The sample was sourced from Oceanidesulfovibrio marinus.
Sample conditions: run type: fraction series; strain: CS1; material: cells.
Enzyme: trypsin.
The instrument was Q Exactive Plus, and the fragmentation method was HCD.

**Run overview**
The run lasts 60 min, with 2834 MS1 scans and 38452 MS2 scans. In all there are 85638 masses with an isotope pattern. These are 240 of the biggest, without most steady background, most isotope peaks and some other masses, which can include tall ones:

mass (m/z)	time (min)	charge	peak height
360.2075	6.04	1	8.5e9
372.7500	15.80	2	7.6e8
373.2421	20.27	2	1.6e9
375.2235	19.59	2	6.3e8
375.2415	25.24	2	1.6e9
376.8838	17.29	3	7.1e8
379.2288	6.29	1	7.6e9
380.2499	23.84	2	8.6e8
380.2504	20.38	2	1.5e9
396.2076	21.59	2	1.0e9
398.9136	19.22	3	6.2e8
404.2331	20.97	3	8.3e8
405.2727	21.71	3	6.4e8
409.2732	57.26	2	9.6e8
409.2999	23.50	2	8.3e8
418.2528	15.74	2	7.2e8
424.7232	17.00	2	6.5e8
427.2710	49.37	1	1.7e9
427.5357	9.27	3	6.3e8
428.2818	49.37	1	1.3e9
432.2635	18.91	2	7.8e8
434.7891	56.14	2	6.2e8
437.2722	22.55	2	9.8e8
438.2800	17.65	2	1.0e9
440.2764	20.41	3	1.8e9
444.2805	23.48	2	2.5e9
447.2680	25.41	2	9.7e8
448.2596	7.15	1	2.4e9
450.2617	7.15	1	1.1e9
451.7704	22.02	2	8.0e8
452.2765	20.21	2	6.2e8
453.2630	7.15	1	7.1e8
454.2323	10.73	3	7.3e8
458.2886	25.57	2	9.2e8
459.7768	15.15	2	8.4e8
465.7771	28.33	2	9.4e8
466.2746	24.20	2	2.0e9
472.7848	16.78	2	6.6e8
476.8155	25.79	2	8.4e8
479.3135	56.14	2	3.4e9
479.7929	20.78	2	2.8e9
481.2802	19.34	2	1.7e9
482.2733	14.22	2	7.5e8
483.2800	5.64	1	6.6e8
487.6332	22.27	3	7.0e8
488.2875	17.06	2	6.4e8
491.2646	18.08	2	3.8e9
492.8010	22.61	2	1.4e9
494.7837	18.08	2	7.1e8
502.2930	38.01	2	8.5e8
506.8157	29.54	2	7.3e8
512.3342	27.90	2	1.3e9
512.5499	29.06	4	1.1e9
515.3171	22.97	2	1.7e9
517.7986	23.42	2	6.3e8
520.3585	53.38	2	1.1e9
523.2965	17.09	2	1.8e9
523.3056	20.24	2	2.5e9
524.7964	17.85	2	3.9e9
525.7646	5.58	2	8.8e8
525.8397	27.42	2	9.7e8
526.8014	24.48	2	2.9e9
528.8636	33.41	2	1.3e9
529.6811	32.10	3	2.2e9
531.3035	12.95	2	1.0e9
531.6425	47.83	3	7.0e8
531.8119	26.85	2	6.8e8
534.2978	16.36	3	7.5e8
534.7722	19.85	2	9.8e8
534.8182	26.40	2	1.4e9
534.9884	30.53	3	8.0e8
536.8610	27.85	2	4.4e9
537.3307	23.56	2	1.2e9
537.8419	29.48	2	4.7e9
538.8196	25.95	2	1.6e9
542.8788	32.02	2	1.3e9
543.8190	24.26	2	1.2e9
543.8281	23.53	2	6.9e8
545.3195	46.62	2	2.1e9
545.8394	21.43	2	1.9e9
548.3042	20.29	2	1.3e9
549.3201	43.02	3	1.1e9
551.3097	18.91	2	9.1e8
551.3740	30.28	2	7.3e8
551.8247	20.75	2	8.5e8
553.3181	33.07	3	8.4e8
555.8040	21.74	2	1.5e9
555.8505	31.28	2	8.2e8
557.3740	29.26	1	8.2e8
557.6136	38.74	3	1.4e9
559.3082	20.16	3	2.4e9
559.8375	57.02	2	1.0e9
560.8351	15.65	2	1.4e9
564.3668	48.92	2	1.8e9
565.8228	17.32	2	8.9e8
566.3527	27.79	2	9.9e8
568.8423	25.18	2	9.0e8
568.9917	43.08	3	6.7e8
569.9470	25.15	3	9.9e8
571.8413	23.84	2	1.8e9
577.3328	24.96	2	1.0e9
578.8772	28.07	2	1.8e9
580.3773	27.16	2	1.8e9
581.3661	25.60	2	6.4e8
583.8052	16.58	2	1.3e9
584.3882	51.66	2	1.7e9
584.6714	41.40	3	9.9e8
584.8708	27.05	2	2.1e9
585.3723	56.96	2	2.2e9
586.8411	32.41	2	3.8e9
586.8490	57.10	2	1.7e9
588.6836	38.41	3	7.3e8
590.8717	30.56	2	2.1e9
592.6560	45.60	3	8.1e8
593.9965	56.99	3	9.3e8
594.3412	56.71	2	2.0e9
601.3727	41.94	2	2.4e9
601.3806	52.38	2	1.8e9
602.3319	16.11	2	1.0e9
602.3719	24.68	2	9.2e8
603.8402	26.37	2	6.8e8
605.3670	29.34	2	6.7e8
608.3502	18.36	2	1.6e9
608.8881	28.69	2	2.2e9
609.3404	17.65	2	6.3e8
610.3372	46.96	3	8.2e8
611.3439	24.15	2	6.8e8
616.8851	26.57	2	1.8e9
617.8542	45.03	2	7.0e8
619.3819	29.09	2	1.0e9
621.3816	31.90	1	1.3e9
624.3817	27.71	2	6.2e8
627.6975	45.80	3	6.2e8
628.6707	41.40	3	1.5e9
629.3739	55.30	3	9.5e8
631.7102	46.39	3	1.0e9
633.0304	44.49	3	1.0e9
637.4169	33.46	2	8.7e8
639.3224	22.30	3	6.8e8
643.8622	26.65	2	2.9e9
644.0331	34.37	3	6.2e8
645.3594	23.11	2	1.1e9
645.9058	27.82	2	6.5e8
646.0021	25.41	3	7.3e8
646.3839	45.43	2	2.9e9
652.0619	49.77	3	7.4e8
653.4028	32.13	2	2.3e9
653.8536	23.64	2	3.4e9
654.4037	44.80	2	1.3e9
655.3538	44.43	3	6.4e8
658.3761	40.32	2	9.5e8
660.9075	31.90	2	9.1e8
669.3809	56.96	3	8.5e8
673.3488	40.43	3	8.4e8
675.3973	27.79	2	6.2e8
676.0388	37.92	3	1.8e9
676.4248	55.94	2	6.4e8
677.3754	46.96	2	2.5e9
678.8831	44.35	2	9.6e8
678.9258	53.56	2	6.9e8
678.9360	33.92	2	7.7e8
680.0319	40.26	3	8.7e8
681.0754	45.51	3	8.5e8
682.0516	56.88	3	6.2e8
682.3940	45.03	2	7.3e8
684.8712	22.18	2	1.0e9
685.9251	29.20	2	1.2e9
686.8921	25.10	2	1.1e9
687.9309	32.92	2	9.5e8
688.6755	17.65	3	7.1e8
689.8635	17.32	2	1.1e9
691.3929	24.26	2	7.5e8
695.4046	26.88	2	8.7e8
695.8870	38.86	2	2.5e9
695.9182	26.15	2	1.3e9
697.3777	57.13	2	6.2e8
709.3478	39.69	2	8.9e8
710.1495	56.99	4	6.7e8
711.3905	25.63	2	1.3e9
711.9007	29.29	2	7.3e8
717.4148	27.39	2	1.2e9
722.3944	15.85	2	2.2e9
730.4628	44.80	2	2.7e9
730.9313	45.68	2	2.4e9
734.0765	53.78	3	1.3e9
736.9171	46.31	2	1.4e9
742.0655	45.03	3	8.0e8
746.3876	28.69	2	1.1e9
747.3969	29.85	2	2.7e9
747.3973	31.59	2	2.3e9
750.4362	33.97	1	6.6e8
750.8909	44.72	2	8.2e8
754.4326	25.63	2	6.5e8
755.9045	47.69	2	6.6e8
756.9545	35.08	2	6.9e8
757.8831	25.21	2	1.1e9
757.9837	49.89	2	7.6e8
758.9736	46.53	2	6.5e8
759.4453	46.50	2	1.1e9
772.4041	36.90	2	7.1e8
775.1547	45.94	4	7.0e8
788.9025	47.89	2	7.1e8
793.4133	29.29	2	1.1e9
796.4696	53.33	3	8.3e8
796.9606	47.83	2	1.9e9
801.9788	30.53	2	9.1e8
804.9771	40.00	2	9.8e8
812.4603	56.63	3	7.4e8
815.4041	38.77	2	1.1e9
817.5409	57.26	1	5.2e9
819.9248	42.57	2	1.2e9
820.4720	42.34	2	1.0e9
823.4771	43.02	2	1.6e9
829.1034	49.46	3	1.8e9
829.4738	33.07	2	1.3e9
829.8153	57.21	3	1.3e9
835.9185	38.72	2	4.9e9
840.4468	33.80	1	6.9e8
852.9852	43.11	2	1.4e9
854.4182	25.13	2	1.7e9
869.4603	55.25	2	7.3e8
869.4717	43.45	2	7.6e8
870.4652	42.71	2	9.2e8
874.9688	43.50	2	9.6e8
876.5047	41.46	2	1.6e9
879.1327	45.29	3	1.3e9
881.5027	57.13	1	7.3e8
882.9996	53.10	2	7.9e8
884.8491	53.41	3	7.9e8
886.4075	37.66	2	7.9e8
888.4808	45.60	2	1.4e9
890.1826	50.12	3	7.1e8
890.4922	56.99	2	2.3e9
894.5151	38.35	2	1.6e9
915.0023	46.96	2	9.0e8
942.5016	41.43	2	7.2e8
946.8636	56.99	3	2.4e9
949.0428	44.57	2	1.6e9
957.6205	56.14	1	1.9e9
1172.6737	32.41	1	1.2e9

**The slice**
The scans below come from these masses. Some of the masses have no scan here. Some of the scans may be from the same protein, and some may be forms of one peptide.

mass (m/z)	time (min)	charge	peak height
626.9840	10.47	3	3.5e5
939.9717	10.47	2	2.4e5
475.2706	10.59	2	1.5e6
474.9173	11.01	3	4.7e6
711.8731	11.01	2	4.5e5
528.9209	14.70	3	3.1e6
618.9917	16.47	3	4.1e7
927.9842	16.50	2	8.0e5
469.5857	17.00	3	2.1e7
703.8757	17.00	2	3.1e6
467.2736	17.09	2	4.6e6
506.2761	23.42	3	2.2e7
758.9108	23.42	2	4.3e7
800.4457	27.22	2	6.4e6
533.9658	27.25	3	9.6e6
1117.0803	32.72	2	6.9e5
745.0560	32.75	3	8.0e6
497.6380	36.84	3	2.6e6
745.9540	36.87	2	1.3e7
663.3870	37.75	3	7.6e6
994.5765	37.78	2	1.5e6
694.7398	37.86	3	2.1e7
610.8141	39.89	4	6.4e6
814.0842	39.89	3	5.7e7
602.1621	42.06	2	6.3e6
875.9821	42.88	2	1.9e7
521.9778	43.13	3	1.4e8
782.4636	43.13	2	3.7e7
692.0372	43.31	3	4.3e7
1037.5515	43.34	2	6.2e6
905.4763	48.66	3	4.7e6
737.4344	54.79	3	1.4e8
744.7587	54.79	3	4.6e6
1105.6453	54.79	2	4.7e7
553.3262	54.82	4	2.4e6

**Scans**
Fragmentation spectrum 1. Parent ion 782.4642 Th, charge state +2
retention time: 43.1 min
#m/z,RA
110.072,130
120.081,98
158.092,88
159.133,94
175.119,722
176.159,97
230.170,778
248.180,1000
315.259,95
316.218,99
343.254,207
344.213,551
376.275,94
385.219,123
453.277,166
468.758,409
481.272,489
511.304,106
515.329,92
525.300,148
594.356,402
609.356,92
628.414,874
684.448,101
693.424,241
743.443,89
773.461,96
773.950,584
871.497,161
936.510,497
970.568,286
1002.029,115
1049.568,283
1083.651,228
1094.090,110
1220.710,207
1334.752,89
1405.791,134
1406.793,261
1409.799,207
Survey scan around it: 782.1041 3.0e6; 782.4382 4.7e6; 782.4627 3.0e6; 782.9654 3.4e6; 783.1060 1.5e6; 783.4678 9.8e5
Fragment assignments: 175.12 (y1 +R), 515.33 (y4 +LNL), 628.41 (y5 +I), 743.44 (y6 +D), 871.50 (y7 +Q), 970.57 (y8 +V), 1083.65 (y9 +L), 1220.71 (y10 +H), 344.21 (b1 +(+229.16)-N), 481.27 (b2 +H), 594.36 (b3 +L), 693.42 (b4 +V), 936.51 (b6 +QD), 468.76 (b6++), 525.30 (b7++ +I), 158.09 (y1-NH3), 385.22 (y3-NH3), 316.22 (a1), 453.28 (a2), 773.46 (prec-H2O++), 773.95 (prec-NH3++), 110.07 (H immonium), 230.17 (whole tag)
Proposed peptide: (+229.16)-NHLVQDILNLR
Confidence: 0.99

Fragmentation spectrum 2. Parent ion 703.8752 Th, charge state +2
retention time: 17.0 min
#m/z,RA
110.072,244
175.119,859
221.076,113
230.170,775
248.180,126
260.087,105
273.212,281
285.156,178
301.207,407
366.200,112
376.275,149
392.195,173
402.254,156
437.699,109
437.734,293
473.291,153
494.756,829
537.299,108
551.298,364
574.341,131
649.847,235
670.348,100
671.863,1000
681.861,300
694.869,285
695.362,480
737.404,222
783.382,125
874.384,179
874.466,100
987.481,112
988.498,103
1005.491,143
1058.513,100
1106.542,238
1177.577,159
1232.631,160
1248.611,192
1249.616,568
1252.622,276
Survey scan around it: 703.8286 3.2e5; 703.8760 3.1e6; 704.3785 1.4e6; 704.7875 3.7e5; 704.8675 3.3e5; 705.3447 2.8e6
Fragment assignments: 175.12 (y1 +R), 670.35 (y5), 1005.49 (y8 +ATY), 1106.54 (y9 +T), 301.21 (b1 +(+229.16)-A), 402.25 (b2 +T), 473.29 (b3 +A), 574.34 (b4 +T), 737.40 (b5 +Y), 874.47 (b6 +H), 437.73 (b6++), 988.50 (b7 +N), 494.76 (b7++), 551.30 (b8++ +I), 1232.63 (b9 +M), 987.48 (y8-H2O), 273.21 (a1), 694.87 (prec-H2O++), 695.36 (prec-NH3++), 110.07 (H immonium), 230.17 (whole tag)
Proposed peptide: (+229.16)-ATATYHNIMR
Confidence: 0.99

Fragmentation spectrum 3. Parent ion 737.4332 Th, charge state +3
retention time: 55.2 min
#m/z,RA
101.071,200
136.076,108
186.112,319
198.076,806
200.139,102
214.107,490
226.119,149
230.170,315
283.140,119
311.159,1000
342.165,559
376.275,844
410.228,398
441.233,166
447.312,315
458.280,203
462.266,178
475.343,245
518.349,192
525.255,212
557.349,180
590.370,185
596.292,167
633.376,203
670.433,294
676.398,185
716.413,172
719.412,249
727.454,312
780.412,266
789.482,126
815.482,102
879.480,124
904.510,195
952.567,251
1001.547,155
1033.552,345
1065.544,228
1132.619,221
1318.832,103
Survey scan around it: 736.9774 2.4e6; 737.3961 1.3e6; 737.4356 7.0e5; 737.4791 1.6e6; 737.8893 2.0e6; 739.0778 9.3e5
Fragment assignments: 376.28 (y1 +K(+229.16)), 475.34 (y2 +V), 590.37 (y3 +D), 719.41 (y4 +E), 458.28 (b2 +(+229.16)-LD), 557.35 (b3 +V), 670.43 (b4 +L), 727.45 (b5 +G), 952.57 (b7 +PQ), 283.14 (int(GPQ)), 101.07 (Q immonium), 230.17 (whole tag)
Proposed peptide: (+229.16)-LDVLGPQIAQNLEDVK(+229.16)
Confidence: 0.99

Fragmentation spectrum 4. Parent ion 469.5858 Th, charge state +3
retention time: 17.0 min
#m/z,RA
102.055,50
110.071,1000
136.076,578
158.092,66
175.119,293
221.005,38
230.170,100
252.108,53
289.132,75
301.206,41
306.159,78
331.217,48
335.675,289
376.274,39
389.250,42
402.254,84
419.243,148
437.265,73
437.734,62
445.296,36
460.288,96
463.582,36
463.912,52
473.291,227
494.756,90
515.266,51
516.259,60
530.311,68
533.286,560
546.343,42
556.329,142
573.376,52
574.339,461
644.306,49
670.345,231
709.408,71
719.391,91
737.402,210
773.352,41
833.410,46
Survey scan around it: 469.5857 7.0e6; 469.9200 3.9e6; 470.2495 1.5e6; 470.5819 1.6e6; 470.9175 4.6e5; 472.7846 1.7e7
The same neutral mass as scan 2, at another charge and at about the same time. Shared peaks include that scan's b2, b3, b4, b5, b6++, b7++, y1 and y5.
Fragment assignments: 175.12 (y1 +R), 306.16 (y2 +M), 419.24 (y3 +I), 533.29 (y4 +N), 670.35 (y5 +H), 335.68 (y5++), 833.41 (y6 +Y), 301.21 (b1 +(+229.16)-A), 402.25 (b2 +T), 473.29 (b3 +A), 574.34 (b4 +T), 737.40 (b5 +Y), 437.73 (b6++ +H), 494.76 (b7++ +N), 158.09 (y1-NH3), 289.13 (y2-NH3), 516.26 (y4-NH3), 556.33 (b4-H2O), 719.39 (b5-H2O), 445.30 (a3), 546.34 (a4), 709.41 (a5), 463.58 (prec-H2O+++), 463.91 (prec-NH3+++), 252.11 (int(HN)), 110.07 (H immonium), 136.08 (Y immonium), 230.17 (whole tag)
Proposed peptide: (+229.16)-ATATYHNIMR
Confidence: 0.99

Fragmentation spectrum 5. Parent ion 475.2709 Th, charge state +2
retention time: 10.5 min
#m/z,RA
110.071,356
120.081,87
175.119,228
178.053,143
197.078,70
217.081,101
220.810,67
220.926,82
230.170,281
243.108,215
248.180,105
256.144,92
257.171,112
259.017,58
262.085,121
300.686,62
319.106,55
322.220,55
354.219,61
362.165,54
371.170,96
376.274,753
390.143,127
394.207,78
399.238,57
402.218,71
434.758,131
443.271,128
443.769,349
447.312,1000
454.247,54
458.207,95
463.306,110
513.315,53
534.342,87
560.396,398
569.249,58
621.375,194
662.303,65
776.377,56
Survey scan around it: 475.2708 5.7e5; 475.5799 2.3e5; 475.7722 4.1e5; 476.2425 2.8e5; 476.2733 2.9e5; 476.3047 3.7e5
Fragment assignments: 376.27 (y1 +K(+229.16)), 447.31 (y2 +A), 560.40 (y3 +L), 354.22 (y4++ +M(+15.99)), 243.11 (b3 +AGN), 390.14 (b4 +M(+15.99)), 322.22 (y4-CH4SO++), 443.27 (prec-CH4SO++), 262.09 (int(NM(+15.99))), 319.11 (int(GNM(+15.99))), 230.17 (whole tag)
Proposed peptide: AGNM(+15.99)LAK(+229.16)
Confidence: 0.98

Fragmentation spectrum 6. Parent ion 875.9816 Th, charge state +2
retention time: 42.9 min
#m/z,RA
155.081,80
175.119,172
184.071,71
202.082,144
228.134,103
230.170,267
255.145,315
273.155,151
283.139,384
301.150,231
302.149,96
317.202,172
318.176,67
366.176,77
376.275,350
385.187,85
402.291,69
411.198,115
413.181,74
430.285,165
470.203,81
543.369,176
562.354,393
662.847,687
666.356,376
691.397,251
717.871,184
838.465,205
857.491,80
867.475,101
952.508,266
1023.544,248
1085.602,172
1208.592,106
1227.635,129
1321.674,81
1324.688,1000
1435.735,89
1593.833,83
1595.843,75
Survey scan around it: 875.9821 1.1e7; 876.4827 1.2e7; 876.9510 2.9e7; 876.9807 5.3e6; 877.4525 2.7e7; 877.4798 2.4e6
Fragment assignments: 175.12 (y1 +R), 666.36 (y5), 1208.59 (y10), 1321.67 (y11 +L), 317.20 (b1 +(+229.16)-S), 430.29 (b2 +I), 543.37 (b3 +L), 857.49 (b6 +GQE), 1085.60 (b8 +LD), 402.29 (a2), 230.17 (whole tag)
Proposed peptide: (+229.16)-SILGQELDSYQLR
Confidence: 0.99

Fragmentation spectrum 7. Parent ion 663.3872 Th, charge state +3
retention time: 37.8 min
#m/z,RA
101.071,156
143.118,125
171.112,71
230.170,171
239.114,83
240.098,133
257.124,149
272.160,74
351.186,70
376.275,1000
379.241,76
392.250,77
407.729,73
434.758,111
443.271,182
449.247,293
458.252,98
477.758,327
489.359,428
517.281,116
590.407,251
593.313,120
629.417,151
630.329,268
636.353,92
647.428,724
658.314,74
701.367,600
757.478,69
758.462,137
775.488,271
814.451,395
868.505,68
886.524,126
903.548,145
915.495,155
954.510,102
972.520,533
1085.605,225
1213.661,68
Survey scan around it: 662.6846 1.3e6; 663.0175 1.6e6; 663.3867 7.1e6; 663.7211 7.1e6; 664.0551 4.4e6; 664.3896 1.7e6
Fragment assignments: 376.28 (y1 +K(+229.16)), 489.36 (y2 +I), 590.41 (y3 +T), 647.43 (y4 +G), 775.49 (y5 +Q), 903.55 (y6 +Q), 630.33 (b4), 701.37 (b5 +A), 814.45 (b6 +I), 915.50 (b7 +T), 972.52 (b8 +G), 1085.61 (b9 +I), 1213.66 (b10 +Q), 629.42 (y4-H2O), 757.48 (y5-H2O), 758.46 (y5-NH3), 379.24 (y5-H2O++), 886.52 (y6-NH3), 443.27 (y6-H2O++), 954.51 (b8-H2O), 143.12 (int(GI-CO)), 171.11 (int(GI)), 257.12 (int(QQ)), 272.16 (int(ITG)), 101.07 (Q immonium), 230.17 (whole tag)
Proposed peptide: (+229.16)-EVGDAITGIQQGTIK(+229.16)
Confidence: 0.99

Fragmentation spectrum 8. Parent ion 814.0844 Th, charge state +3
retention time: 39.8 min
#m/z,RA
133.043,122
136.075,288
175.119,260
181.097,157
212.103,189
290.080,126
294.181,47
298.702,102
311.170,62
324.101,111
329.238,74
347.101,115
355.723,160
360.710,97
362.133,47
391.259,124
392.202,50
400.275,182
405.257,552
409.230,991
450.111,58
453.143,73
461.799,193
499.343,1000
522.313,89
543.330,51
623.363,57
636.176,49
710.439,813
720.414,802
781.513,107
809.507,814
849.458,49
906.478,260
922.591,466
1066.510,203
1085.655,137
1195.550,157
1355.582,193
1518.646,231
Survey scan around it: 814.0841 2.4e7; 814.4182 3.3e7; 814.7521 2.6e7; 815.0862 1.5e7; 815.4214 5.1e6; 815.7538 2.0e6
Fragment assignments: 175.12 (y1 +R), 409.23 (y3 +PH), 522.31 (y4 +L), 623.36 (y5 +T), 720.41 (y6 +P), 360.71 (y6++), 849.46 (y7 +E), 906.48 (y8 +G), 1066.51 (y9 +C(+57.02)), 1195.55 (y10 +E), 1355.58 (y11 +C(+57.02)), 1518.65 (y12 +Y), 329.24 (b1 +(+229.16)-V), 400.28 (b2 +A), 499.34 (b3 +V), 710.44 (b5 +PN), 809.51 (b6 +V), 922.59 (b7 +I), 1085.66 (b8 +Y), 392.20 (y3-NH3), 781.51 (a6), 212.10 (int(PN)), 290.08 (int(C(+57.02)E)), 311.17 (int(VPN)), 324.10 (int(YC(+57.02))), 347.10 (int(EC(+57.02)G)), 450.11 (int(C(+57.02)EC(+57.02))), 453.14 (int(YC(+57.02)E)), 133.04 (C(cam) immonium), 136.08 (Y immonium)
Proposed peptide: (+229.16)-VAVPNVIYC(+57.02)EC(+57.02)GEPTLPHR
Confidence: 0.99

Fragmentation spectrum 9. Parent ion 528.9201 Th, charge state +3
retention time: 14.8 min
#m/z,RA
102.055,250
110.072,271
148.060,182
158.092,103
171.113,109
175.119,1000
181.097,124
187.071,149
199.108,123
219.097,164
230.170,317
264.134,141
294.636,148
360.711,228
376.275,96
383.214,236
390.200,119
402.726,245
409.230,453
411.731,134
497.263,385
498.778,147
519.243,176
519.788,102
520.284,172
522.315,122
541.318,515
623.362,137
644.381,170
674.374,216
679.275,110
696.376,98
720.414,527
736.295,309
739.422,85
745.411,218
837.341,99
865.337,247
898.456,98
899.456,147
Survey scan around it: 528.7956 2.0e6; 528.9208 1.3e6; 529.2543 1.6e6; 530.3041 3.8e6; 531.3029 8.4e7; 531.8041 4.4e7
Against scan 8, this peptide measures about 855.49 Da lighter. The peaks in common include scan 8's y1, y3, y4, y5, y6 and y6++.
Fragment assignments: 175.12 (y1 +R), 409.23 (y3 +PH), 522.32 (y4 +L), 623.36 (y5 +T), 720.41 (y6 +P), 360.71 (y6++), 390.20 (b1 +(+229.16)-C(+57.02)), 519.24 (b2 +E), 679.28 (b3 +C(+57.02)), 736.30 (b4 +G), 865.34 (b5 +E), 158.09 (y1-NH3), 837.34 (a5), 171.11 (int(PT-CO)), 181.10 (int(PT-H2O)), 187.07 (int(GE)), 199.11 (int(PT)), 102.06 (E immonium), 110.07 (H immonium), 230.17 (whole tag)
Proposed peptide: (+229.16)-C(+57.02)EC(+57.02)GEPTLPHR
Confidence: 0.99

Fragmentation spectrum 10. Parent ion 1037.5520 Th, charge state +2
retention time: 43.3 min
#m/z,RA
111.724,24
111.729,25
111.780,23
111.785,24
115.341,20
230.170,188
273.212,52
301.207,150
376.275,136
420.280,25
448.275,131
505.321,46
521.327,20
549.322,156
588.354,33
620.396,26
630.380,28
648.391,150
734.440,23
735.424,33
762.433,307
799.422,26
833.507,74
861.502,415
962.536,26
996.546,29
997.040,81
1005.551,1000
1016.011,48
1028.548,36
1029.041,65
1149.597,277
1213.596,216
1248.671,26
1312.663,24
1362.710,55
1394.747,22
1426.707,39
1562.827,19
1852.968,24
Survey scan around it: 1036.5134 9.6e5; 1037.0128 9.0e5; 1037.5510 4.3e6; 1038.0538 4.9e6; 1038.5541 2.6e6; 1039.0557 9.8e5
Fragment assignments: 376.28 (y1 +K(+229.16)), 505.32 (y2 +E), 799.42 (y4 +FM(+15.99)), 1213.60 (y8), 1312.66 (y9 +V), 1426.71 (y10 +N), 301.21 (b1 +(+229.16)-A), 448.28 (b2 +F), 549.32 (b3 +T), 648.39 (b4 +V), 762.43 (b5 +N), 861.50 (b6 +V), 588.35 (y3-CH4SO), 735.42 (y4-CH4SO), 1149.60 (y8-CH4SO), 1248.67 (y9-CH4SO), 1362.71 (y10-CH4SO), 1562.83 (y12-CH4SO), 630.38 (b4-H2O), 273.21 (a1), 420.28 (a2), 521.33 (a3), 620.40 (a4), 734.44 (a5), 833.51 (a6), 1005.55 (prec-CH4SO++), 1028.55 (prec-H2O++), 1029.04 (prec-NH3++), 230.17 (whole tag)
Proposed peptide: (+229.16)-AFTVNVPSTEFM(+15.99)EK(+229.16)
Confidence: 0.99

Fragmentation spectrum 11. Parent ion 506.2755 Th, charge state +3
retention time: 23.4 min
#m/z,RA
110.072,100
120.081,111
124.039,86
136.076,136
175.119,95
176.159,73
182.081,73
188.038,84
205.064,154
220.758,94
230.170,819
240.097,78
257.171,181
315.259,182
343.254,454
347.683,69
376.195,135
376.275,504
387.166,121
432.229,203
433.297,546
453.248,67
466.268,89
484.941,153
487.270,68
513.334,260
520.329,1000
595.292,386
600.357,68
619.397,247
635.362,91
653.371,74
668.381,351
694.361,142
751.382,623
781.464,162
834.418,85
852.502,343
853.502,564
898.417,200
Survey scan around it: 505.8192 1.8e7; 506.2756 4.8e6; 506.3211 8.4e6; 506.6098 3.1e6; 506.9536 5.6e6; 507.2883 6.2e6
Fragment assignments: 376.28 (y1 +K(+229.16)), 433.30 (y2 +G), 520.33 (y3 +S), 619.40 (y4 +V), 432.23 (b2 +(+229.16)-SD), 595.29 (b3 +Y), 694.36 (b4 +V), 751.38 (b5 +G), 898.42 (b6 +M(+15.99)), 453.25 (y7-NH3++), 834.42 (b6-CH4SO), 484.94 (prec-CH4SO+++), 205.06 (int(GM(+15.99))), 136.08 (Y immonium), 230.17 (whole tag)
Proposed peptide: (+229.16)-SDYVGM(+15.99)VSGK(+229.16)
Confidence: 0.99

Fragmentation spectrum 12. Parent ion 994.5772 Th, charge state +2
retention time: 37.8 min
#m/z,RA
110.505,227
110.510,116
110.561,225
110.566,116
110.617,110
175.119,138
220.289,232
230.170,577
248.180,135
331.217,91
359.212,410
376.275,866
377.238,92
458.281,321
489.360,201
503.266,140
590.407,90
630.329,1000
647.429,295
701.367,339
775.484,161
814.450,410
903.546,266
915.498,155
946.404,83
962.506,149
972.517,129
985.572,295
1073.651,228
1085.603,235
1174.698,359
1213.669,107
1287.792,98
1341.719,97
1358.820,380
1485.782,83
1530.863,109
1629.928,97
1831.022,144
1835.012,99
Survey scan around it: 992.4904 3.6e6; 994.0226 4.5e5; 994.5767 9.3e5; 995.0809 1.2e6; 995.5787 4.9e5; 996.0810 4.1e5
Same neutral mass as scan 7, in a different charge state and at about the same time. Recurring here: scan 7's b9, b10, y1, y2, y3, y4, y5 and y6.
Fragment assignments: 376.28 (y1 +K(+229.16)), 489.36 (y2 +I), 590.41 (y3 +T), 647.43 (y4 +G), 775.48 (y5 +Q), 903.55 (y6 +Q), 1073.65 (y8 +GI), 1174.70 (y9 +T), 1287.79 (y10 +I), 1358.82 (y11 +A), 1530.86 (y13 +GD), 1629.93 (y14 +V), 359.21 (b1 +(+229.16)-E), 458.28 (b2 +V), 630.33 (b4 +GD), 701.37 (b5 +A), 814.45 (b6 +I), 915.50 (b7 +T), 972.52 (b8 +G), 1085.60 (b9 +I), 1213.67 (b10 +Q), 1341.72 (b11 +Q), 331.22 (a1), 985.57 (prec-H2O++), 230.17 (whole tag)
Proposed peptide: (+229.16)-EVGDAITGIQQGTIK(+229.16)
Confidence: 0.99

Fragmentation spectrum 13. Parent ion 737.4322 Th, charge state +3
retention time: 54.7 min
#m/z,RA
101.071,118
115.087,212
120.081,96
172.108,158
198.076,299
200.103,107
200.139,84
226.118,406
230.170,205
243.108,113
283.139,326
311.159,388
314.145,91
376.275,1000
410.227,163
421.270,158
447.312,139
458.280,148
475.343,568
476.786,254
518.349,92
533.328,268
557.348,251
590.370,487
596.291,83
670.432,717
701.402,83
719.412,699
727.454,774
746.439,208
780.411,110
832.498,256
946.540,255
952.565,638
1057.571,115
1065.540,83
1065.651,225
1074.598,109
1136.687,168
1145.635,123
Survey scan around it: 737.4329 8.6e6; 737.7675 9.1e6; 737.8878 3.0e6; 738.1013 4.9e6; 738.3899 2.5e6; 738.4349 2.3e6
The same precursor as scan 3. Recurring here: that scan's b3, b4, b5, b7, y1, y2, y3 and y4.
Fragment assignments: 376.28 (y1 +K(+229.16)), 475.34 (y2 +V), 590.37 (y3 +D), 719.41 (y4 +E), 832.50 (y5 +L), 946.54 (y6 +N), 1074.60 (y7 +Q), 1145.64 (y8 +A), 458.28 (b2 +(+229.16)-LD), 557.35 (b3 +V), 670.43 (b4 +L), 727.45 (b5 +G), 952.57 (b7 +PQ), 1065.65 (b8 +I), 1136.69 (b9 +A), 701.40 (y4-H2O), 1057.57 (y7-NH3), 172.11 (int(AQ-CO)), 200.10 (int(AQ)), 226.12 (int(PQ)), 243.11 (int(QN)), 283.14 (int(GPQ)), 314.15 (int(AQN)), 101.07 (Q immonium), 230.17 (whole tag)
Proposed peptide: (+229.16)-LDVLGPQIAQNLEDVK(+229.16)
Confidence: 0.99

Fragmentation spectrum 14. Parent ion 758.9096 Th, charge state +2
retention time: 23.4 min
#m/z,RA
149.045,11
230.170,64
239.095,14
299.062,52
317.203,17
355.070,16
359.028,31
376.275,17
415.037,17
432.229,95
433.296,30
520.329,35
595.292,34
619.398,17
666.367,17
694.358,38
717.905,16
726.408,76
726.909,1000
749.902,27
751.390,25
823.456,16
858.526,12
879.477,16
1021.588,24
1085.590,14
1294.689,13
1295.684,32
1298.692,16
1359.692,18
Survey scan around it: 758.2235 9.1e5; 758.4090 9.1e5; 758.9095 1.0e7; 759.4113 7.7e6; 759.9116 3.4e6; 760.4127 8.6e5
The same neutral mass as scan 11, in a different charge state and at about the same time. Recurring here: scan 11's b2, b3, b4, b5, y1, y2, y3 and y4.
Fragment assignments: 376.28 (y1 +K(+229.16)), 433.30 (y2 +G), 520.33 (y3 +S), 619.40 (y4 +V), 823.46 (y6 +GM(+15.99)), 1085.59 (y8 +YV), 317.20 (b1 +(+229.16)-S), 432.23 (b2 +D), 595.29 (b3 +Y), 694.36 (b4 +V), 751.39 (b5 +G), 858.53 (y7-CH4SO), 1021.59 (y8-CH4SO), 666.37 (a4), 726.91 (prec-CH4SO++), 749.90 (prec-H2O++), 230.17 (whole tag)
Proposed peptide: (+229.16)-SDYVGM(+15.99)VSGK(+229.16)
Confidence: 0.99

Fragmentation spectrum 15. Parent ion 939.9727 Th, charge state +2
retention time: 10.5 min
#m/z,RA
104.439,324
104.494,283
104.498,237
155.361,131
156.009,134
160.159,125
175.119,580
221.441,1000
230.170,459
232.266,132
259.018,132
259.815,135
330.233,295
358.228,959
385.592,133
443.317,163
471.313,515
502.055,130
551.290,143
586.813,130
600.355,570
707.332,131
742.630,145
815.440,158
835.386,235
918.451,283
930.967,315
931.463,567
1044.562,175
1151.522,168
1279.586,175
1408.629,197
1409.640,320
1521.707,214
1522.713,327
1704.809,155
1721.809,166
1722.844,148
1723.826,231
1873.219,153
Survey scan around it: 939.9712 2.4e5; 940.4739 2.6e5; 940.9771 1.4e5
Fragment assignments: 175.12 (y1 +R), 707.33 (y6), 835.39 (y8 +GA), 1151.52 (y11 +STQ), 1279.59 (y12 +Q), 1408.63 (y13 +E), 1521.71 (y14 +I), 358.23 (b1 +(+229.16)-Q), 471.31 (b2 +I), 600.36 (b3 +E), 815.44 (b5 +QS), 1044.56 (b7 +TQ), 1704.81 (b14), 330.23 (a1), 443.32 (a2), 930.97 (prec-H2O++), 931.46 (prec-NH3++), 230.17 (whole tag), 1409.64 (y13 isotope), 1522.71 (y14 isotope)
Proposed peptide: (+229.16)-QIEQSTQGATSQSER
Confidence: 0.99

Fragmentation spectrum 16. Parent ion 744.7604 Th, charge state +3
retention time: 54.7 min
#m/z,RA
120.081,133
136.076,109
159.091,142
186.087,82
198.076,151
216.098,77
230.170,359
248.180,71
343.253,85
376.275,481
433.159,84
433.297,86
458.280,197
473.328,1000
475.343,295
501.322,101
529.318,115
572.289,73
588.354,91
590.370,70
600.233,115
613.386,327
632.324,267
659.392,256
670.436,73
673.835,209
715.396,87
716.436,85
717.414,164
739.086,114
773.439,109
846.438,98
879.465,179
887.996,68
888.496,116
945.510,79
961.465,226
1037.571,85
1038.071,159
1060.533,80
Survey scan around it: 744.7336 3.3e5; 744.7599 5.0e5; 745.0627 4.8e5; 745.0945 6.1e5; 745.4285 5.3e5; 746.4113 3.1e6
Fragment assignments: 376.28 (y1 +K(+229.16)), 475.34 (y2 +V), 590.37 (y3 +D), 888.00 (y14++), 945.51 (y15++ +D), 343.25 (b1 +(+229.16)-L), 458.28 (b2 +D), 670.44 (b4 +VL), 739.09 (prec-NH3+++), 230.17 (whole tag), 888.50 (y14++ isotope)
Proposed peptide: (+229.16)-LDVLGPQIAQNLEDVK(+229.16) + a sodium ion in place of a proton (+21.982 Da) (site open)
Confidence: 0.40
Also possible: something unlisted [0.60]

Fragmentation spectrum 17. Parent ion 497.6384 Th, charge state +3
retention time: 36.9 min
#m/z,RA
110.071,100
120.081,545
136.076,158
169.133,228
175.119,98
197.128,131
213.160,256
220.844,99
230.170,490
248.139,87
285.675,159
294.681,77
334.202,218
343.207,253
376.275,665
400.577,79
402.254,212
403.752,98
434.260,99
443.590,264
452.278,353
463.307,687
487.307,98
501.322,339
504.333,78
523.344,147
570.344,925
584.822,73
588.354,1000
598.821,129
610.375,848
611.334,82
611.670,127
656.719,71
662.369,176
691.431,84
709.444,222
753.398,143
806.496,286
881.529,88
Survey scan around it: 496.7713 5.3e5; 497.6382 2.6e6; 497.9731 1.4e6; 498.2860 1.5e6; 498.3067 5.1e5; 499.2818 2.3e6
Fragment assignments: 376.28 (y1 +K(+229.16)), 463.31 (y2 +S), 610.38 (y3 +F), 709.44 (y4 +V), 806.50 (y5 +P), 403.75 (y5++), 452.28 (y6++ +P), 402.25 (b2 +(+229.16)-TA), 501.32 (b3 +V), 588.35 (b4 +S), 881.53 (b7 +PPV), 691.43 (y4-H2O), 570.34 (b4-H2O), 169.13 (int(PV-CO)), 197.13 (int(PV)), 120.08 (F immonium), 230.17 (whole tag)
Proposed peptide: (+229.16)-TAVSPPVFSK(+229.16)
Confidence: 0.99

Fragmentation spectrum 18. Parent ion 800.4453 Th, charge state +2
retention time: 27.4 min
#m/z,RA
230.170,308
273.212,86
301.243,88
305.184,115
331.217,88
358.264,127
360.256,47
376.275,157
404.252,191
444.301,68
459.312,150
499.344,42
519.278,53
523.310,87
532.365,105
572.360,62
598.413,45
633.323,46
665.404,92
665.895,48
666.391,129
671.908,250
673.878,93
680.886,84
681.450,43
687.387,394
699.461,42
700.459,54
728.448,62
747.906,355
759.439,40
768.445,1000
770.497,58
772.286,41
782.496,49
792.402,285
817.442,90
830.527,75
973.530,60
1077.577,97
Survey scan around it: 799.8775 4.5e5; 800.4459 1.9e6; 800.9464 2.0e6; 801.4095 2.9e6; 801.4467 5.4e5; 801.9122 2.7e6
Fragment assignments: 376.28 (y1 +K(+229.16)), 523.31 (y2 +M(+15.99)), 331.22 (b1 +(+229.16)-T), 444.30 (b2 +I), 572.36 (b3 +Q), 728.45 (b5 +GV), 1077.58 (b8 +YAD), 358.26 (y1-H2O), 459.31 (y2-CH4SO), 768.45 (prec-CH4SO++), 230.17 (whole tag)
Proposed peptide: (+229.16)-TIQGVYADM(+15.99)K(+229.16)
Confidence: 0.90

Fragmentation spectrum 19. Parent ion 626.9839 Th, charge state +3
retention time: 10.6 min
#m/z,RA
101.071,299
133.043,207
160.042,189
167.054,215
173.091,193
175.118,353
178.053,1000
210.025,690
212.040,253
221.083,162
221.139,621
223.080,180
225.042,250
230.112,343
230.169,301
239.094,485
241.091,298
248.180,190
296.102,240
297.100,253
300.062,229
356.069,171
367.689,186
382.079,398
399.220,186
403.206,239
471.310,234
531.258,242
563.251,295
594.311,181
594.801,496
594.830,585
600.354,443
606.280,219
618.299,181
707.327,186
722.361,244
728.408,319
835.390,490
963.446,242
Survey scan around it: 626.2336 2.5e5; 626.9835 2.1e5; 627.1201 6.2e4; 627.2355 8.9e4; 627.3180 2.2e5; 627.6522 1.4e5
The same neutral mass as scan 15, in a different charge state and at about the same time. Recurring here: scan 15's b2, b3, y1, y6 and y8.
Fragment assignments: 175.12 (y1 +R), 606.28 (y5), 707.33 (y6 +T), 835.39 (y8 +GA), 963.45 (y9 +Q), 471.31 (b2 +(+229.16)-QI), 600.35 (b3 +E), 728.41 (b4 +Q), 101.07 (Q immonium), 230.17 (whole tag)
Proposed peptide: (+229.16)-QIEQSTQGATSQSER
Confidence: 0.99

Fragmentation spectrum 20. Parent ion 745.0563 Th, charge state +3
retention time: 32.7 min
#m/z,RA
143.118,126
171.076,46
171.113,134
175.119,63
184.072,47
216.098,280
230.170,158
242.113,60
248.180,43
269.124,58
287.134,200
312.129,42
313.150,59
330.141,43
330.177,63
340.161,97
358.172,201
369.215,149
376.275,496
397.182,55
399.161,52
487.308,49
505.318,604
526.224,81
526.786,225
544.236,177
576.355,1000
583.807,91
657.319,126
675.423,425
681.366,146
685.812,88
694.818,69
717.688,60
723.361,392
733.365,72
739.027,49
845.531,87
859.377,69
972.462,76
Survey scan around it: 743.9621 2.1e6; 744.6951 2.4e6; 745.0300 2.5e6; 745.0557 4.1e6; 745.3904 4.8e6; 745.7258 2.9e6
Fragment assignments: 376.28 (y1 +K(+229.16)), 505.32 (y2 +E), 576.36 (y3 +A), 675.42 (y4 +V), 845.53 (y6 +VA), 216.10 (b3 +SGA), 287.13 (b4 +A), 358.17 (b5 +A), 544.24 (b7 +GE), 657.32 (b8 +I), 859.38 (b10 +SD), 972.46 (b11 +L), 487.31 (y2-H2O), 269.12 (b4-H2O), 340.16 (b5-H2O), 397.18 (b6-H2O), 526.22 (b7-H2O), 330.18 (a5), 143.12 (int(VA-CO)), 171.11 (int(VA)), 312.13 (int(SQN-H2O)), 330.14 (int(SQN)), 230.17 (whole tag)
Proposed peptide: SGAAAGEISDLSQNSVAVAEK(+229.16)
Confidence: 0.99

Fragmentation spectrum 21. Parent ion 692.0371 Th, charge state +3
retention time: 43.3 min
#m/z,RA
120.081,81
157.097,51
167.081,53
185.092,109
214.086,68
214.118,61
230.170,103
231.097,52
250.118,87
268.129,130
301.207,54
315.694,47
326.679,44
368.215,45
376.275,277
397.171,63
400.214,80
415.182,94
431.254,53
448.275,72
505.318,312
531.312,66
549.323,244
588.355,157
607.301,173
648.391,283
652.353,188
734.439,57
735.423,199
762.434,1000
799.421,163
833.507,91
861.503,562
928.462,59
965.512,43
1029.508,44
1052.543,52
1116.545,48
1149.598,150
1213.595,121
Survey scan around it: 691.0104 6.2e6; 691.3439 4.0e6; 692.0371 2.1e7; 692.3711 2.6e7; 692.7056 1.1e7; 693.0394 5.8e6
The same neutral mass as scan 10, at another charge and at about the same time. Shared peaks include scan 10's b3, b4, b5, b6, y1, y2, y4 and y8.
Fragment assignments: 376.28 (y1 +K(+229.16)), 505.32 (y2 +E), 652.35 (y3 +M(+15.99)), 326.68 (y3++), 799.42 (y4 +F), 400.21 (y4++), 928.46 (y5 +E), 1029.51 (y6 +T), 1116.55 (y7 +S), 1213.60 (y8 +P), 607.30 (y8++), 301.21 (b1 +(+229.16)-A), 448.28 (b2 +F), 549.32 (b3 +T), 648.39 (b4 +V), 762.43 (b5 +N), 861.50 (b6 +V), 588.36 (y3-CH4SO), 735.42 (y4-CH4SO), 368.22 (y4-CH4SO++), 965.51 (y6-CH4SO), 1052.54 (y7-CH4SO), 1149.60 (y8-CH4SO), 531.31 (b3-H2O), 734.44 (a5), 833.51 (a6), 157.10 (int(PS-CO)), 167.08 (int(PS-H2O)), 185.09 (int(PS)), 214.12 (int(VN)), 231.10 (int(TE)), 415.18 (int(PSTE)), 120.08 (F immonium), 230.17 (whole tag)
Proposed peptide: (+229.16)-AFTVNVPSTEFM(+15.99)EK(+229.16)
Confidence: 0.99

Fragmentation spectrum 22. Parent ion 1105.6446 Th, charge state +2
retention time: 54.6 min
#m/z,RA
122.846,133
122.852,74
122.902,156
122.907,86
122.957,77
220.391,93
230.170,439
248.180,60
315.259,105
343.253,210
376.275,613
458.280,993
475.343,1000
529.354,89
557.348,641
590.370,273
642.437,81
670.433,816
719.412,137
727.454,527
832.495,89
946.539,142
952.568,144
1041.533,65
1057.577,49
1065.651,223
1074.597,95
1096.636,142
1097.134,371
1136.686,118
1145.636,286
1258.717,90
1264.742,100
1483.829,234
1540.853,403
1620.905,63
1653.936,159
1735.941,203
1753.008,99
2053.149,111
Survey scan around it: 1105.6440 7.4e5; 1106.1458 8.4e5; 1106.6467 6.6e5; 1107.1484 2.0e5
Same neutral mass as scan 13, at another charge and at about the same time. The peaks in common include scan 13's y1, y2, y3, y4, y5, y6, y7 and y8.
Fragment assignments: 376.28 (y1 +K(+229.16)), 475.34 (y2 +V), 590.37 (y3 +D), 719.41 (y4 +E), 832.50 (y5 +L), 946.54 (y6 +N), 1074.60 (y7 +Q), 1145.64 (y8 +A), 1258.72 (y9 +I), 1483.83 (y11 +PQ), 1540.85 (y12 +G), 1653.94 (y13 +L), 1753.01 (y14 +V), 343.25 (b1 +(+229.16)-L), 458.28 (b2 +D), 557.35 (b3 +V), 670.43 (b4 +L), 727.45 (b5 +G), 952.57 (b7 +PQ), 1065.65 (b8 +I), 1136.69 (b9 +A), 1264.74 (b10 +Q), 1620.91 (b13 +NLE), 1735.94 (b14 +D), 1057.58 (y7-NH3), 315.26 (a1), 529.35 (a3), 642.44 (a4), 1096.64 (prec-H2O++), 1097.13 (prec-NH3++), 230.17 (whole tag)
Proposed peptide: (+229.16)-LDVLGPQIAQNLEDVK(+229.16)
Confidence: 0.99

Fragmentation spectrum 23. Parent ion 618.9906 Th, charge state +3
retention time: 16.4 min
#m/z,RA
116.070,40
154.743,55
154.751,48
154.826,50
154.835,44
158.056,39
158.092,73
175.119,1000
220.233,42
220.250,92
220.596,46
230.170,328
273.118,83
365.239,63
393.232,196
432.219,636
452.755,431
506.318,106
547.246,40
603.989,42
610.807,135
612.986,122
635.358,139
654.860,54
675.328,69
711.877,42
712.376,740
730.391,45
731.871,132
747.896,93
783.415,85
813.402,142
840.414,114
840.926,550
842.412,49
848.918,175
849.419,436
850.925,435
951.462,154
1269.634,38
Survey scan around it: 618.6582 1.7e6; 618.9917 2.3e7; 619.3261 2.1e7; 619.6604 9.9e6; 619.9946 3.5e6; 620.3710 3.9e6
Fragment assignments: 175.12 (y1 +R), 432.22 (y4 +AAD), 547.25 (y5 +D), 452.76 (y6++ +K(+229.16)), 610.81 (y9++ +SND), 675.33 (y10++ +E), 731.87 (y11++ +I), 393.23 (b1 +(+229.16)-Y), 506.32 (b2 +I), 635.36 (b3 +E), 951.46 (b6 +SND), 654.86 (b7++ +K(+229.16)), 712.38 (b8++ +D), 747.90 (b9++ +A), 783.42 (b10++ +A), 840.93 (b11++ +D), 158.09 (y1-NH3), 273.12 (y2-NH3), 365.24 (a1), 612.99 (prec-H2O+++), 230.17 (whole tag)
Proposed peptide: (+229.16)-YIESNDK(+229.16)DAADR
Confidence: 0.99

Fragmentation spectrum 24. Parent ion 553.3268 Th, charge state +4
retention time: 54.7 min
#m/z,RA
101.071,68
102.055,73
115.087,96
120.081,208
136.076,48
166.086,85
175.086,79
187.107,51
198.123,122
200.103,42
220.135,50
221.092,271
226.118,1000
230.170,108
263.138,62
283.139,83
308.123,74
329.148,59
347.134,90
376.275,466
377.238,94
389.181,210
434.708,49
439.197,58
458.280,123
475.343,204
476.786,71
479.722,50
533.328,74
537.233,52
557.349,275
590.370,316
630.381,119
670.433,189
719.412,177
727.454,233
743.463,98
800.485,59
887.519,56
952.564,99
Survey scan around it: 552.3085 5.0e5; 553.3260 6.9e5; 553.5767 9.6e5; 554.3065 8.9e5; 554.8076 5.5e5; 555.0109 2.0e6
Same neutral mass as scan 3, in a different charge state and at about the same time. Shared peaks include that scan's b3, b4, b5, b7, y1, y2, y3 and y4.
Fragment assignments: 376.28 (y1 +K(+229.16)), 475.34 (y2 +V), 590.37 (y3 +D), 719.41 (y4 +E), 458.28 (b2 +(+229.16)-LD), 557.35 (b3 +V), 670.43 (b4 +L), 727.45 (b5 +G), 952.56 (b7 +PQ), 283.14 (int(GPQ)), 101.07 (Q immonium), 102.06 (E immonium), 230.17 (whole tag)
Proposed peptide: (+229.16)-LDVLGPQIAQNLEDVK(+229.16)
Confidence: 0.99

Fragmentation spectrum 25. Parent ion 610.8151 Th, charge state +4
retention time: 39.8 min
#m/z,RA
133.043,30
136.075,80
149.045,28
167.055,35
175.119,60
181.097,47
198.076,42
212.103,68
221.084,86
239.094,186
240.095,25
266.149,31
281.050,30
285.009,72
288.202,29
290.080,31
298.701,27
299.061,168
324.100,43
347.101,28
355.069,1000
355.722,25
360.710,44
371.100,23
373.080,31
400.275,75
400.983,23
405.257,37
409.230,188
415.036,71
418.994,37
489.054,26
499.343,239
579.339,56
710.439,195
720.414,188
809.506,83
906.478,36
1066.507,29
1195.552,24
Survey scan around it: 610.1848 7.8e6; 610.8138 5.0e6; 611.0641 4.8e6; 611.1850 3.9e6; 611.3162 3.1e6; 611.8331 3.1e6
Same neutral mass as scan 8, at another charge and at about the same time. Shared peaks include scan 8's b6, y1, y3, y6, y6++, y8, y9 and y10.
Fragment assignments: 175.12 (y1 +R), 409.23 (y3 +PH), 720.41 (y6 +PTL), 360.71 (y6++), 906.48 (y8 +GE), 1066.51 (y9 +C(+57.02)), 1195.55 (y10 +E), 400.28 (b2 +(+229.16)-VA), 499.34 (b3 +V), 710.44 (b5 +PN), 809.51 (b6 +V), 347.10 (int(EC(+57.02)G)), 133.04 (C(cam) immonium), 136.08 (Y immonium)
Proposed peptide: (+229.16)-VAVPNVIYC(+57.02)EC(+57.02)GEPTLPHR
Confidence: 0.99

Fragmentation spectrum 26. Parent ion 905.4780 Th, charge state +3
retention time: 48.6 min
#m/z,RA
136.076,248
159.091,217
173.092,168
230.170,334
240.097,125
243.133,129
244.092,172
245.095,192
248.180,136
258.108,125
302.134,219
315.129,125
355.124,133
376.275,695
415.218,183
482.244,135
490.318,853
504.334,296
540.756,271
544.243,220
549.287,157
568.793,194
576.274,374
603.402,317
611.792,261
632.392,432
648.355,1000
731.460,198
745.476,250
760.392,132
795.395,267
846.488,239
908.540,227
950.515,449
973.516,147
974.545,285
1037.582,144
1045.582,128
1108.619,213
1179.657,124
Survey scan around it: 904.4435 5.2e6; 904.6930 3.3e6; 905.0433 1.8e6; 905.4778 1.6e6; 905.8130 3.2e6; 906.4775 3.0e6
Fragment assignments: 376.28 (y1 +K(+229.16)), 490.32 (y2 +N), 603.40 (y3 +I), 731.46 (y4 +Q), 846.49 (y5 +D), 974.55 (y7 +GA), 1045.58 (y8 +A), 173.09 (b2 +TA), 302.13 (b3 +E), 415.22 (b4 +L), 244.09 (int(DAG)), 315.13 (int(QDA)), 230.17 (whole tag)
Proposed peptide: TAELVQEIAAATVEQDAGADQINK(+229.16)
Confidence: 0.90

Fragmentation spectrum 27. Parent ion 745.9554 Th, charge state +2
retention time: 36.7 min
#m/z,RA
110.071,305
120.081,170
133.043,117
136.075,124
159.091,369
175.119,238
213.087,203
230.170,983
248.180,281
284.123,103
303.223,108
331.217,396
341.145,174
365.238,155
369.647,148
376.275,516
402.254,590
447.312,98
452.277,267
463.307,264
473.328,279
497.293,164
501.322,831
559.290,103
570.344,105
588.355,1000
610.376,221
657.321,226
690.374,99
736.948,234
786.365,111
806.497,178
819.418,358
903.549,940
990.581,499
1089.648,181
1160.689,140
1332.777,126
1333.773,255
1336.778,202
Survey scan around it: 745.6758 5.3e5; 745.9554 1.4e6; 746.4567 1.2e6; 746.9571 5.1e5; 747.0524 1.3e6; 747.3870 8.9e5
The same neutral mass as scan 17, at another charge and at about the same time. The peaks in common include that scan's b2, b3, b4, y1, y2, y3, y5 and y6++.
Fragment assignments: 376.28 (y1 +K(+229.16)), 463.31 (y2 +S), 610.38 (y3 +F), 806.50 (y5 +PV), 903.55 (y6 +P), 452.28 (y6++), 990.58 (y7 +S), 1089.65 (y8 +V), 1160.69 (y9 +A), 331.22 (b1 +(+229.16)-T), 402.25 (b2 +A), 501.32 (b3 +V), 588.36 (b4 +S), 570.34 (b4-H2O), 303.22 (a1), 473.33 (a3), 736.95 (prec-H2O++), 120.08 (F immonium), 230.17 (whole tag)
Proposed peptide: (+229.16)-TAVSPPVFSK(+229.16)
Confidence: 0.99

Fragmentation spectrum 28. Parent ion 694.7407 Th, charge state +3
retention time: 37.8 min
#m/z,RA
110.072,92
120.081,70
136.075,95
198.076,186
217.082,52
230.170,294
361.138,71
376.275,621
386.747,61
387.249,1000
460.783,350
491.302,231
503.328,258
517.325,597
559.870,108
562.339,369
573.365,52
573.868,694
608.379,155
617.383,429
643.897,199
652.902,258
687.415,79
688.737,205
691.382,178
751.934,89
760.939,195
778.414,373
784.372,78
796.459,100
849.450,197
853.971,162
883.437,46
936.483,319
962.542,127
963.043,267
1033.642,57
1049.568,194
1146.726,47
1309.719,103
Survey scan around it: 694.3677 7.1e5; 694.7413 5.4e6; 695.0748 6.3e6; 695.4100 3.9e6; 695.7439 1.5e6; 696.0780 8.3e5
Fragment assignments: 376.28 (y1 +K(+229.16)), 491.30 (y2 +D), 562.34 (y3 +A), 691.38 (y4 +E), 778.41 (y5 +S), 849.45 (y6 +A), 936.48 (y7 +S), 1049.57 (y8 +L), 1309.72 (y10 +FI), 387.25 (b3++ +(+229.16)-AK(+229.16)D), 460.78 (b4++ +F), 1033.64 (b5 +I), 517.33 (b5++), 1146.73 (b6 +L), 573.87 (b6++), 617.38 (b7++ +S), 652.90 (b8++ +A), 760.94 (b10++ +SE), 796.46 (b11++ +A), 853.97 (b12++ +D), 608.38 (b7-H2O++), 643.90 (b8-H2O++), 687.42 (b9-H2O++), 751.93 (b10-H2O++), 688.74 (prec-H2O+++), 217.08 (int(SE)), 120.08 (F immonium), 230.17 (whole tag)
Proposed peptide: (+229.16)-AK(+229.16)DFILSASEADK(+229.16)
Confidence: 0.99

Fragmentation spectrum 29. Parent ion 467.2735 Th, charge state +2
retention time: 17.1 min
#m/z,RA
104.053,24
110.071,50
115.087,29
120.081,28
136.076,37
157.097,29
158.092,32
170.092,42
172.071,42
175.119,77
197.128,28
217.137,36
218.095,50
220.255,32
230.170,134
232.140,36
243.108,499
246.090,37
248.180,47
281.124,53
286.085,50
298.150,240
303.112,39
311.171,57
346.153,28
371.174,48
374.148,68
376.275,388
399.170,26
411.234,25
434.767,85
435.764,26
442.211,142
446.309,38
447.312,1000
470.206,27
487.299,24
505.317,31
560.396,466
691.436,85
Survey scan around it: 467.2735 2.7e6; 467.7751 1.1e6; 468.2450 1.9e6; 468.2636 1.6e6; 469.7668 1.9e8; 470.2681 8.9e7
Compared with scan 5, the neutral mass is about 15.99 Da lighter. The peaks in common include scan 5's b3, y1, y2 and y3. Moved by the same mass: that scan's b4 to 374.15.
Fragment assignments: 376.28 (y1 +K(+229.16)), 447.31 (y2 +A), 560.40 (y3 +L), 691.44 (y4 +M), 243.11 (b3 +AGN), 374.15 (b4 +M), 470.21 (b5-NH3), 346.15 (a4), 172.07 (int(GN)), 218.10 (int(NM-CO)), 246.09 (int(NM)), 303.11 (int(GNM)), 104.05 (M immonium), 230.17 (whole tag)
Proposed peptide: AGNMLAK(+229.16)
Confidence: 0.90

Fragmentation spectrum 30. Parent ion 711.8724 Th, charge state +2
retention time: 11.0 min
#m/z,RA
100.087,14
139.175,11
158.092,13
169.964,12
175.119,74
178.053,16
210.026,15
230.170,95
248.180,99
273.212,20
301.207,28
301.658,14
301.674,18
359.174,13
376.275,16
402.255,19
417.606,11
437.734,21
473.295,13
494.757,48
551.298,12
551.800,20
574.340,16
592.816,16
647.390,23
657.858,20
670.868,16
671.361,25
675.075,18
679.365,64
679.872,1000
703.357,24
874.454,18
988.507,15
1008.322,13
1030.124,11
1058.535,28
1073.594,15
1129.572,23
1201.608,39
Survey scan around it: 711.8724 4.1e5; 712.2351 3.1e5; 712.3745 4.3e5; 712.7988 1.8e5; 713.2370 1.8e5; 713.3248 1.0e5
Relative to scan 2, this peptide measures about 15.99 Da heavier. The peaks in common include scan 2's b3, b4, b6, b6++, b7, b7++, b8++ and y1.
Fragment assignments: 175.12 (y1 +R), 301.21 (b1 +(+229.16)-A), 402.26 (b2 +T), 473.30 (b3 +A), 574.34 (b4 +T), 874.45 (b6 +YH), 437.73 (b6++), 988.51 (b7 +N), 494.76 (b7++), 551.30 (b8++ +I), 158.09 (y1-NH3), 1058.54 (y9-CH4SO), 273.21 (a1), 679.87 (prec-CH4SO++), 703.36 (prec-NH3++), 230.17 (whole tag)
Proposed peptide: (+229.16)-ATATYHNIM(+15.99)R
Confidence: 0.99

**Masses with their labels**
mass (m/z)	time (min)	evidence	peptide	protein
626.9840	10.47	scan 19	(+229.16)-QIEQSTQGATSQSER	HAMP domain-containing protein (A0ABX6NBB4)
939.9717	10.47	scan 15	(+229.16)-QIEQSTQGATSQSER	HAMP domain-containing protein (A0ABX6NBB4)
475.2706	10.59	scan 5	AGNM(+15.99)LAK(+229.16)	Methyl-accepting chemotaxis protein (A0ABX6NKY2)
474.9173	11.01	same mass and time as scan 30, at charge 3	(+229.16)-ATATYHNIM(+15.99)R	Flavin reductase family protein (A0A6P1ZL31)
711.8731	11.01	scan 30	(+229.16)-ATATYHNIM(+15.99)R	Flavin reductase family protein (A0A6P1ZL31)
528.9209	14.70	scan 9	(+229.16)-C(+57.02)EC(+57.02)GEPTLPHR	rpmF
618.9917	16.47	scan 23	(+229.16)-YIESNDK(+229.16)DAADR	Methyl-accepting chemotaxis protein (A0ABX6NKY2)
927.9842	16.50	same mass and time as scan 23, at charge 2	(+229.16)-YIESNDK(+229.16)DAADR	Methyl-accepting chemotaxis protein (A0ABX6NKY2)
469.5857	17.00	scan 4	(+229.16)-ATATYHNIMR	Flavin reductase family protein (A0A6P1ZL31)
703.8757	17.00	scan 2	(+229.16)-ATATYHNIMR	Flavin reductase family protein (A0A6P1ZL31)
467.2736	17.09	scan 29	AGNMLAK(+229.16)	Methyl-accepting chemotaxis protein (A0ABX6NKY2)
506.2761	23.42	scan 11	(+229.16)-SDYVGM(+15.99)VSGK(+229.16)	Flavin reductase family protein (A0A6P1ZL31)
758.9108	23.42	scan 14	(+229.16)-SDYVGM(+15.99)VSGK(+229.16)	Flavin reductase family protein (A0A6P1ZL31)
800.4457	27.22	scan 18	(+229.16)-TIQGVYADM(+15.99)K(+229.16)	Methyl-accepting chemotaxis protein (A0ABX6NKY2)
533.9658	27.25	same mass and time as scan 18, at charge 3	(+229.16)-TIQGVYADM(+15.99)K(+229.16)	Methyl-accepting chemotaxis protein (A0ABX6NKY2)
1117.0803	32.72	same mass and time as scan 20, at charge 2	SGAAAGEISDLSQNSVAVAEK(+229.16)	Methyl-accepting chemotaxis protein (A0ABX6NKY2)
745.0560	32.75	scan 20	SGAAAGEISDLSQNSVAVAEK(+229.16)	Methyl-accepting chemotaxis protein (A0ABX6NKY2)
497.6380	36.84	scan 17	(+229.16)-TAVSPPVFSK(+229.16)	HAMP domain-containing protein (A0ABX6NBB4)
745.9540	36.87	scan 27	(+229.16)-TAVSPPVFSK(+229.16)	HAMP domain-containing protein (A0ABX6NBB4)
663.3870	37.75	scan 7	(+229.16)-EVGDAITGIQQGTIK(+229.16)	HAMP domain-containing protein (A0ABX6NBB4)
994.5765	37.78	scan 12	(+229.16)-EVGDAITGIQQGTIK(+229.16)	HAMP domain-containing protein (A0ABX6NBB4)
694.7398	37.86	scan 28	(+229.16)-AK(+229.16)DFILSASEADK(+229.16)	Methyl-accepting chemotaxis protein (A0ABX6NKY2)
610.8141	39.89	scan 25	(+229.16)-VAVPNVIYC(+57.02)EC(+57.02)GEPTLPHR	rpmF
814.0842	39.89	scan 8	(+229.16)-VAVPNVIYC(+57.02)EC(+57.02)GEPTLPHR	rpmF
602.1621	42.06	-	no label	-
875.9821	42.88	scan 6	(+229.16)-SILGQELDSYQLR	Methyl-accepting chemotaxis protein (A0ABX6NKY2)
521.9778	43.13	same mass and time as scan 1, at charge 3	(+229.16)-NHLVQDILNLR	Methyl-accepting chemotaxis protein (A0ABX6NKY2)
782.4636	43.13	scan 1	(+229.16)-NHLVQDILNLR	Methyl-accepting chemotaxis protein (A0ABX6NKY2)
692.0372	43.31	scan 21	(+229.16)-AFTVNVPSTEFM(+15.99)EK(+229.16)	Flavin reductase family protein (A0A6P1ZL31)
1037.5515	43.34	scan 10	(+229.16)-AFTVNVPSTEFM(+15.99)EK(+229.16)	Flavin reductase family protein (A0A6P1ZL31)
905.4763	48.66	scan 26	TAELVQEIAAATVEQDAGADQINK(+229.16)	Methyl-accepting chemotaxis protein (A0ABX6NKY2)
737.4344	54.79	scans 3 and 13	(+229.16)-LDVLGPQIAQNLEDVK(+229.16)	Methyl-accepting chemotaxis protein (A0ABX6NKY2)
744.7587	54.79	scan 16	(+229.16)-LDVLGPQIAQNLEDVK(+229.16), carrying a sodium ion in place of a proton (+21.982 Da) at an undetermined site (only a guess)	Methyl-accepting chemotaxis protein (A0ABX6NKY2), if the peptide is right
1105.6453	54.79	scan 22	(+229.16)-LDVLGPQIAQNLEDVK(+229.16)	Methyl-accepting chemotaxis protein (A0ABX6NKY2)
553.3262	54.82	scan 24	(+229.16)-LDVLGPQIAQNLEDVK(+229.16)	Methyl-accepting chemotaxis protein (A0ABX6NKY2)

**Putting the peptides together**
- Scans 1, 3, 5, 6, 13, 18, 20, 22, 23, 24, 26, 28 and 29: 9 peptides of Methyl-accepting chemotaxis protein (E8L03_18995, A0ABX6NKY2). These scans cover residues 63-75, 130-140, 184-195, 208-220, 255-270, 348-357, 503-530 and 538-561 of its 659 residues. Scan 16 may belong here too.
- Scans 2, 4, 10, 11, 14, 21 and 30: 3 peptides of Flavin reductase family protein (DQK91_03870, A0A6P1ZL31). These scans cover residues 52-61 and 64-87 of its 191 residues.
- Scans 7, 12, 15, 17, 19 and 27: 3 peptides of HAMP domain-containing protein (E8L03_00715, A0ABX6NBB4). These scans cover residues 143-152, 418-432 and 561-575 of its 678 residues.
- Scans 8, 9 and 25: 2 peptides of Large ribosomal subunit protein bL32 (rpmF, A0A6P1ZDM5). These scans cover residues 22-40 of its 59 residues.